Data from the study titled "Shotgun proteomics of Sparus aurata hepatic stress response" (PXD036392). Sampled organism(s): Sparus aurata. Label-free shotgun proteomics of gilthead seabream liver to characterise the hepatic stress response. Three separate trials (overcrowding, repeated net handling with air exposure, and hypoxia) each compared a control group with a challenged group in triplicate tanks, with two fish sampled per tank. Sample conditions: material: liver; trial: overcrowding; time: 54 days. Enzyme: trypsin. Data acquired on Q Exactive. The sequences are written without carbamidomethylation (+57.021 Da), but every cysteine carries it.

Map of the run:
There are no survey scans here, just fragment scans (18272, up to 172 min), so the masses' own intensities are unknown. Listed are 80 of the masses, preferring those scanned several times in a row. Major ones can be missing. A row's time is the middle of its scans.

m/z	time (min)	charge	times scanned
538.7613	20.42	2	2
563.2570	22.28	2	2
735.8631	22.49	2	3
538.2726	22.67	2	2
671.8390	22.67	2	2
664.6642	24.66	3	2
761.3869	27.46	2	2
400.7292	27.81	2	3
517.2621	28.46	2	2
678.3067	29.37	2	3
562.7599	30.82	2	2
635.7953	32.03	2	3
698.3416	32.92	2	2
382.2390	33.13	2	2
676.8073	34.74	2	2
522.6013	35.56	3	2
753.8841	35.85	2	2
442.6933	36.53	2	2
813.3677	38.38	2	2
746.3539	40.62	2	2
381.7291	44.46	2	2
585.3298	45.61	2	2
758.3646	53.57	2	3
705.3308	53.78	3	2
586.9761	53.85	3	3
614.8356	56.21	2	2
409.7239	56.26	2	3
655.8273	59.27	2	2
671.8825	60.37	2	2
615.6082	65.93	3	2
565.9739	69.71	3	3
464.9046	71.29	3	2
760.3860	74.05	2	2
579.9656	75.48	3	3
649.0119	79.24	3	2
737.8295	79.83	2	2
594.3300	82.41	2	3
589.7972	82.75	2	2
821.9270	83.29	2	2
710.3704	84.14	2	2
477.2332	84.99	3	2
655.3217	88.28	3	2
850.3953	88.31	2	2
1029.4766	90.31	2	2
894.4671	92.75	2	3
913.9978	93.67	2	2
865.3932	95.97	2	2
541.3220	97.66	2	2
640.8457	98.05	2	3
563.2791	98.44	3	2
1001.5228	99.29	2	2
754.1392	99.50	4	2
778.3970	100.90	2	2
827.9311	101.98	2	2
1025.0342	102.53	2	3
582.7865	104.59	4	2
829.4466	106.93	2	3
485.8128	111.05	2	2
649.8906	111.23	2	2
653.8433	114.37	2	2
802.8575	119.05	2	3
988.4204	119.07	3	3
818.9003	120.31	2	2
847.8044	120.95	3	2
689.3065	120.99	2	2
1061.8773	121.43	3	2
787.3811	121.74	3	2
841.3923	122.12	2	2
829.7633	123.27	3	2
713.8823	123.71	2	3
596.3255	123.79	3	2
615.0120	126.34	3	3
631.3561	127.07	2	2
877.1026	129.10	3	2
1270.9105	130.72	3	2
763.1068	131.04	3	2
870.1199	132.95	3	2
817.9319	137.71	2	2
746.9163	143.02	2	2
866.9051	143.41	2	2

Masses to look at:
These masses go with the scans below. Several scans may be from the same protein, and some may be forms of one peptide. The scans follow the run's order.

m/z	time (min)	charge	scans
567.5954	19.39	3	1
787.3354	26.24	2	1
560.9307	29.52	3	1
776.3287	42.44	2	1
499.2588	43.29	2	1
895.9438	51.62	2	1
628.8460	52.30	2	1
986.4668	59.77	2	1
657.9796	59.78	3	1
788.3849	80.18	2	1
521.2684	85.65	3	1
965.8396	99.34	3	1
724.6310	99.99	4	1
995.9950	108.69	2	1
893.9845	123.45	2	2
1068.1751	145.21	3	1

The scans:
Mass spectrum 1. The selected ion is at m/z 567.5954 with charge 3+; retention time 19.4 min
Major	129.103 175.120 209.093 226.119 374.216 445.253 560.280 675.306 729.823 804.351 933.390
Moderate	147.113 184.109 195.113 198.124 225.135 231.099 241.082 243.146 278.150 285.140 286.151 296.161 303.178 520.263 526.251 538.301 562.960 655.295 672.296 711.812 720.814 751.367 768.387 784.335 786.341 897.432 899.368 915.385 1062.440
Ions assigned: 175.120 -> y1 +R, 303.178 -> y2 +Q, 374.216 -> y3 +A, 445.253 -> y4 +A, 560.280 -> y5 +D, 675.306 -> y6 +D, 804.351 -> y7 +E, 933.390 -> y8 +E, 1062.440 -> y9 +E, 729.823 -> y13^2, 243.146 -> b2 +NK, 538.301 -> b5 +PPT, 768.387 -> b7 +TE, 897.432 -> b8 +E, 286.151 -> y2-NH3, 786.341 -> y7-H2O, 915.385 -> y8-H2O, 672.296 -> y12-H2O^2, 720.814 -> y13-H2O^2, 225.135 -> b2-H2O, 226.119 -> b2-NH3, 751.367 -> b7-NH3, 195.113 -> internal PP, 231.099 -> internal TE, 278.150 -> internal PPT-H2O, 296.161 -> internal PPT, 526.251 -> internal PPTTE, 655.295 -> internal PPTTEE
Putative IDs:
1) NKPPTTEEEDDAAQR	firm
From: Tryptophan 2,3-dioxygenase (TDO2, A0A671TYR6)

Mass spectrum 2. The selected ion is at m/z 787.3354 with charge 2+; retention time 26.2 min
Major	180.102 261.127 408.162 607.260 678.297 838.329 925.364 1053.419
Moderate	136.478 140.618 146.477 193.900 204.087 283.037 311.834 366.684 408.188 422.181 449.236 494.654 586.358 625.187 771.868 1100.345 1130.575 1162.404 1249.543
Ions assigned: 422.181 -> y3 +SCR, 607.260 -> y5 +GQ, 678.297 -> y6 +A, 838.329 -> y7 +C, 925.364 -> y8 +S, 1053.419 -> y9 +Q, 261.127 -> b2 +LM[Oxidation], 408.162 -> b3 +M[Oxidation], 1249.543 -> y11-CH4SO
Putative IDs:
1) LM[Oxidation]M[Oxidation]LQSCAGQSCR	firm
From: N-acetylglucosamine-6-sulfatase (GNS, A0A671XAC5)

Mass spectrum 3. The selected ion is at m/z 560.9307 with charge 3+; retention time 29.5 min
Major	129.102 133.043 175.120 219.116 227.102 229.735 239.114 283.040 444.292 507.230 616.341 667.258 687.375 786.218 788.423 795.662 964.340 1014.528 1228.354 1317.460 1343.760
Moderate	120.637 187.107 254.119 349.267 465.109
Ions assigned: 175.120 -> y1 +R, 444.292 -> y4 +GLV, 616.341 -> y6 +GD, 687.375 -> y7 +A, 788.423 -> y8 +T, 1014.528 -> y10 +PE, 239.114 -> b2 +HT, 507.230 -> b5 +GPN, 254.119 -> b5^2, 667.258 -> b6 +C, 227.102 -> internal PE, 133.043 -> immonium C(cam)
Putative IDs:
1) HTGPNCPETAGDGLVR	firm
From: Heterogeneous nuclear ribonucleoprotein H1 (hnrnph1, A0A671U8X9)

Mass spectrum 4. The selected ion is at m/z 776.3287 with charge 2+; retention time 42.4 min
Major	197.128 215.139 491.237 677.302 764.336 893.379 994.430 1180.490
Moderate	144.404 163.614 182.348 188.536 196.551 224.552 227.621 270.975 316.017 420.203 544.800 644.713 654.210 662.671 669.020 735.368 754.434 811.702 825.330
Ions assigned: 420.203 -> y3 +MNR, 491.237 -> y4 +A, 677.302 -> y6 +AD, 764.336 -> y7 +S, 893.379 -> y8 +E, 994.430 -> y9 +T, 1180.490 -> y11 +DA, 215.139 -> a2
Putative IDs:
1) ELEDATESADAMNR	good
From: Myosin-9 (MYH9, A0A671YF00)

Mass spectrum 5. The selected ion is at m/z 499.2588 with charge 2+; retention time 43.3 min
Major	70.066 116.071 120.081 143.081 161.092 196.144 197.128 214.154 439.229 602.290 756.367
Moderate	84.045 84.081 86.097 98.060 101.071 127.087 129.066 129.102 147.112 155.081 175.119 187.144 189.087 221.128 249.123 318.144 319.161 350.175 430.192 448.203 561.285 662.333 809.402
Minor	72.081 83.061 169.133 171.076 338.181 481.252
Ions assigned: 175.119 -> y1 +R, 338.181 -> y2 +Y, 439.229 -> y3 +T, 602.290 -> y4 +Y, 350.175 -> y5^2 +P, 756.367 -> y6 +G, 101.071 -> a1, 214.154 -> a2, 318.144 -> internal GPY, 70.066 -> immonium P, 84.045 -> immonium Q-NH3, 86.097 -> immonium L/I
Putative IDs:
1) QIGPYTYR	firm
From: Lysosome membrane protein 2-like (LOC115592573, A0A671V3F1)
Apparently also in the isolation window: STFTLEGDK (2+), giving 147.112 -> y1, 189.087 -> b2, 319.161 -> y3, 448.203 -> y4, 561.285 -> y5, 662.333 -> y6, 809.402 -> y7

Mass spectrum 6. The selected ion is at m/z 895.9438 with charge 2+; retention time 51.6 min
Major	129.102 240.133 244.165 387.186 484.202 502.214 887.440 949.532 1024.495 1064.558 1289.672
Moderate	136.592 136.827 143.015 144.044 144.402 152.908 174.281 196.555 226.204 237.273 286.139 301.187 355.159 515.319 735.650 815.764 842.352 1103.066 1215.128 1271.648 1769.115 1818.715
Ions assigned: 244.165 -> y2 +PK, 515.319 -> y5 +GLT, 949.532 -> y9, 1064.558 -> y10 +N[Deamidated], 1289.672 -> y12 +PQ, 387.186 -> b3 +EKE, 502.214 -> b4 +D, 842.352 -> b7 +PQN[Deamidated], 129.102 -> y1-H2O, 240.133 -> b2-H2O, 484.202 -> b4-H2O
Putative IDs:
1) EKEDPQN[Deamidated]GTYIGLTPK	good
From: Lysosome membrane protein 2-like (LOC115592573, A0A671V3F1)

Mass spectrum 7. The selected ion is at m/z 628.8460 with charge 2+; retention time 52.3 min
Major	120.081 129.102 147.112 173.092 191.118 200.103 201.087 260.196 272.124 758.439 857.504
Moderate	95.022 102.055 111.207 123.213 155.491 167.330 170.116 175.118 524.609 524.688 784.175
Ions assigned: 147.112 -> y1 +K, 260.196 -> y2 +L, 758.439 -> y6, 857.504 -> y7 +V, 201.087 -> b2 +AE, 272.124 -> b3 +A, 129.102 -> y1-H2O, 173.092 -> a2, 200.103 -> internal AQ, 102.055 -> immonium E
Putative IDs:
1) AEAQVQELQLK	firm
From: Myosin-9 (MYH9, A0A671YF00)

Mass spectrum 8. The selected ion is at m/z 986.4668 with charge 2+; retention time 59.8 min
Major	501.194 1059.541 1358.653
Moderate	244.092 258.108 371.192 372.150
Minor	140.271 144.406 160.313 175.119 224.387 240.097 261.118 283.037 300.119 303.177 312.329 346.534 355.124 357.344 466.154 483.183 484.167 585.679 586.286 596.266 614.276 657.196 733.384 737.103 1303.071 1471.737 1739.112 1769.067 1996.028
Ions assigned: 175.119 -> y1 +R, 303.177 -> y2 +Q, 733.384 -> y6, 1059.541 -> y9 +PTQ, 1358.653 -> y12 +PSD, 1471.737 -> y13 +L, 244.092 -> b2 +DQ, 372.150 -> b3 +Q, 501.194 -> b4 +E, 614.276 -> b5 +L, 355.124 -> b3-NH3, 483.183 -> b4-H2O, 484.167 -> b4-NH3, 596.266 -> b5-H2O, 586.286 -> a5, 240.097 -> internal QE-H2O, 258.108 -> internal QE, 300.119 -> internal PSD, 371.192 -> internal QEL
Putative IDs:
1) DQQELPSDPTQTVTEQR	firm
From: Haloacid dehalogenase-like hydrolase domain-containing 5 (HDHD5, A0A671U0D4)

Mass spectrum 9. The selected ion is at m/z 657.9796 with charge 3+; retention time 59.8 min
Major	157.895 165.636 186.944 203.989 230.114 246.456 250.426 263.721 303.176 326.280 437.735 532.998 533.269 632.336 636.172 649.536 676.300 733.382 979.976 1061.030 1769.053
Ions assigned: 303.176 -> y2 +QR, 533.269 -> y4 +TE, 632.336 -> y5 +V, 733.382 -> y6 +T
Putative IDs:
1) DQQELPSDPTQTVTEQR	good
From: Haloacid dehalogenase-like hydrolase domain-containing 5 (HDHD5, A0A671U0D4)

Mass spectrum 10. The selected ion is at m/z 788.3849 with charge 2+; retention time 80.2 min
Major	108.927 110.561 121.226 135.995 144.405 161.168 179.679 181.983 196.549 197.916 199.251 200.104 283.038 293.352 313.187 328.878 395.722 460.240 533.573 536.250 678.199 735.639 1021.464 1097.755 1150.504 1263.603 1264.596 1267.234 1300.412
Ions assigned: 536.250 -> y4, 1021.464 -> y8, 1150.504 -> y9 +E, 313.187 -> b3 +IAQ
Putative IDs:
1) IAQLEEQLDMETR	good
From: Myosin-9 (MYH9, A0A671YF00)

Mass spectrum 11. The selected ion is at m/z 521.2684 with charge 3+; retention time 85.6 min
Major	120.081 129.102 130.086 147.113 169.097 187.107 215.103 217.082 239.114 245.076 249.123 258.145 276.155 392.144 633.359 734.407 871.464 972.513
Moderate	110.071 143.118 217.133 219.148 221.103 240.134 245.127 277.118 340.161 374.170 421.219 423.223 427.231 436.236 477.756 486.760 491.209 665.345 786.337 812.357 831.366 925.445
Ions assigned: 147.113 -> y1 +K, 276.155 -> y2 +E, 423.223 -> y3 +F, 633.359 -> y5 +LP, 734.407 -> y6 +T, 871.464 -> y7 +H, 436.236 -> y7^2, 972.513 -> y8 +T, 486.760 -> y8^2, 215.103 -> b2 +VD, 491.209 -> b4 +EF, 129.102 -> y1-H2O, 130.086 -> y1-NH3, 258.145 -> y2-H2O, 427.231 -> y7-H2O^2, 477.756 -> y8-H2O^2, 665.345 -> y11-H2O^2, 187.107 -> a2, 217.082 -> internal DE-CO, 217.133 -> internal PF-CO, 221.103 -> internal TH-H2O, 239.114 -> internal TH, 245.076 -> internal DE, 245.127 -> internal PF, 249.123 -> internal EF-CO, 277.118 -> internal EF, 340.161 -> internal THT, 374.170 -> internal PFE, 392.144 -> internal DEF, 110.071 -> immonium H, 120.081 -> immonium F
Putative IDs:
1) VDEFVTHTLPFEK	firm
From: Alcohol dehydrogenase class-3 (P79896)

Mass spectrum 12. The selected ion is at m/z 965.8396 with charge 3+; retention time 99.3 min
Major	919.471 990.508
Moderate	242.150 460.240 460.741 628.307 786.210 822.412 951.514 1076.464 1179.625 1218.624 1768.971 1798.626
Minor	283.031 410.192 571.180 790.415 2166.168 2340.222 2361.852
Ions assigned: 822.412 -> y7, 919.471 -> y8 +P, 460.240 -> y8^2, 990.508 -> y9 +A, 1218.624 -> y11 +EV, 242.150 -> b3 +AAV, 628.307 -> b6 +AWE, 460.741 -> y8^2 13C
Putative IDs:
1) AAVAWEPGKPLSIEEVEVAPPNAHEVR	tentative
From: Alcohol dehydrogenase class-3 (P79896), if the peptide is right

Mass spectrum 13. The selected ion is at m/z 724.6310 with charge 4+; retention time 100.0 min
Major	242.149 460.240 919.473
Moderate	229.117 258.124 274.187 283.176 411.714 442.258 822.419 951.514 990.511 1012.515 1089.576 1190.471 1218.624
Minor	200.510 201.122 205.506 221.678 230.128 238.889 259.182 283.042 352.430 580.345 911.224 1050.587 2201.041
Ions assigned: 274.187 -> y2 +VR, 822.419 -> y7, 411.714 -> y7^2, 919.473 -> y8 +P, 460.240 -> y8^2, 990.511 -> y9 +A, 1089.576 -> y10 +V, 1218.624 -> y11 +E, 242.149 -> b3 +AAV, 201.122 -> internal LS, 229.117 -> internal EV, 230.128 -> internal AW-CO, 258.124 -> internal AW, 283.176 -> internal PGK, 580.345 -> internal PGKPLS
Putative IDs:
1) AAVAWEPGKPLSIEEVEVAPPNAHEVR	good
From: Alcohol dehydrogenase class-3 (P79896)

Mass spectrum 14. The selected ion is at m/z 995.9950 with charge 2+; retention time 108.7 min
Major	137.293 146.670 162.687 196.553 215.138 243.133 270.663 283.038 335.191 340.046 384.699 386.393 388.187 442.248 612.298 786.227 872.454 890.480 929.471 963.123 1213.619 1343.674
Ions assigned: 335.191 -> y3 +TSK, 612.298 -> y5 +NY, 872.454 -> y7 +FI, 929.471 -> y8 +G, 1213.619 -> y11 +GNI, 243.133 -> b2 +EL, 388.187 -> b3-H2O, 215.138 -> a2
Putative IDs:
1) ELYAATEGNIGFINYTSK	good
From: long-chain-fatty-acid--CoA ligase (zgc:101540, A0A671VW23)

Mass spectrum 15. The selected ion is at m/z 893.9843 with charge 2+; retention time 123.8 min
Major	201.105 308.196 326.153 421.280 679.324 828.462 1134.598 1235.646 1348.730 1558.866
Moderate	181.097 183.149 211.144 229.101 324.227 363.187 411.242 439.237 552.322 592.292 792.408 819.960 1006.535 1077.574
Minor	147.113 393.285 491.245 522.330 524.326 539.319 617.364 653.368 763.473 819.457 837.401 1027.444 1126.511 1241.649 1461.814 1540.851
Ions assigned: 147.113 -> y1 +K, 363.187 -> y3 +SE, 491.245 -> y4 +Q, 592.292 -> y5 +T, 679.324 -> y6 +S, 792.408 -> y7 +I, 1006.535 -> y9 +LT, 1077.574 -> y10 +A, 1134.598 -> y11 +G, 1235.646 -> y12 +T, 1348.730 -> y13 +L, 1461.814 -> y14 +L, 1558.866 -> y15 +P, 828.462 -> y16^2 +P, 229.101 -> b2 +MP, 326.153 -> b3 +P, 439.237 -> b4 +L, 552.322 -> b5 +L, 653.368 -> b6 +T, 1540.851 -> y15-H2O, 819.457 -> y16-H2O^2, 201.105 -> a2, 411.242 -> a4, 524.326 -> a5, 183.149 -> internal PL-CO, 211.144 -> internal PL, 308.196 -> internal PPL, 324.227 -> internal PLL, 421.280 -> internal PPLL, 522.330 -> internal PPLLT, 819.960 -> y16-H2O^2 13C
Putative IDs:
1) MPPLLTGALTISTQSEK	firm
From: Ependymin-2-like (LOC115590600, A0A671U347)

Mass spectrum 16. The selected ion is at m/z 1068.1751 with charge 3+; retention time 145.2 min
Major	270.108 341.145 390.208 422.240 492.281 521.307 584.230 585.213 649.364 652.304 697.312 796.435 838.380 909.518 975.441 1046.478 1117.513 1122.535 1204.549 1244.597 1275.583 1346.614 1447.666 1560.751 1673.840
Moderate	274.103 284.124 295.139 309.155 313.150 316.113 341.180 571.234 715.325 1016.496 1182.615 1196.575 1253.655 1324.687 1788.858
Ions assigned: 390.208 -> y3 +QSR, 652.304 -> y5 +FD, 838.380 -> y6 +W, 975.441 -> y7 +H, 1046.478 -> y8 +A, 1117.513 -> y9 +A, 1204.549 -> y10 +S, 1275.583 -> y11 +A, 1346.614 -> y12 +A, 1447.666 -> y13 +T, 1560.751 -> y14 +L, 1673.840 -> y15 +L, 1788.858 -> y16 +D, 1016.496 -> y19^2 +GSV, 1122.535 -> y21^2 +PD, 1244.597 -> y23^2 +PF, 715.325 -> b7, 270.108 -> b3-NH3, 341.145 -> b4-NH3, 584.230 -> b6-H2O, 585.213 -> b6-NH3, 697.312 -> b7-H2O, 316.113 -> internal AED, 571.234 -> internal PDGSVD
Putative IDs:
1) QGTAEDLPFPDGSVDLLTAASAAHWFDQSR	firm
From: Zgc:162396 (zgc:162396, A0A671VYS5)

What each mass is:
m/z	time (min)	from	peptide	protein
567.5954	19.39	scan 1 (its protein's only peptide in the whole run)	NKPPTTEEEDDAAQR	TDO2 (rests on one peptide)
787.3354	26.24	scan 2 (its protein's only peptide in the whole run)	LM[Oxidation]M[Oxidation]LQSCAGQSCR	GNS (rests on one peptide)
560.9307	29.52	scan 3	HTGPNCPETAGDGLVR	hnrnph1
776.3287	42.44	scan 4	ELEDATESADAMNR	MYH9
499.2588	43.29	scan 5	QIGPYTYR	Lysosome membrane protein 2-like (A0A671V3F1)
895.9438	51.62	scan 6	EKEDPQN[Deamidated]GTYIGLTPK	Lysosome membrane protein 2-like (A0A671V3F1)
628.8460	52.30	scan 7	AEAQVQELQLK	MYH9
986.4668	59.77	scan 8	DQQELPSDPTQTVTEQR	HDHD5
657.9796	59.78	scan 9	DQQELPSDPTQTVTEQR	HDHD5
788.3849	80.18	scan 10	IAQLEEQLDMETR	MYH9
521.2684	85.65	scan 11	VDEFVTHTLPFEK	Alcohol dehydrogenase class-3 (P79896)
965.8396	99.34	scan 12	AAVAWEPGKPLSIEEVEVAPPNAHEVR (uncertain)	Alcohol dehydrogenase class-3 (P79896), if the peptide is right
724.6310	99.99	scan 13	AAVAWEPGKPLSIEEVEVAPPNAHEVR	Alcohol dehydrogenase class-3 (P79896)
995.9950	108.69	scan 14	ELYAATEGNIGFINYTSK	long-chain-fatty-acid--CoA ligase (A0A671VW23)
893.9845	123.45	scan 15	MPPLLTGALTISTQSEK	Ependymin-2-like (A0A671U347)
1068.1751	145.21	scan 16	QGTAEDLPFPDGSVDLLTAASAAHWFDQSR	Zgc:162396 (A0A671VYS5)

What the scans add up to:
- Scans 4, 7 and 10: 3 peptides of Myosin-9 (MYH9, A0A671YF00). These scans cover residues 1262-1272, 1830-1842 and 1913-1926 of its 1971 residues.
- Scans 5 and 6: 2 peptides of Lysosome membrane protein 2-like (LOC115592573, A0A671V3F1). These scans cover residues 87-94 and 499-514 of its 519 residues.
- Scans 11 and 13: 2 peptides of Alcohol dehydrogenase class-3 (P79896). These scans cover residues 12-38 and 344-356 of its 376 residues. Scan 12 may belong here too.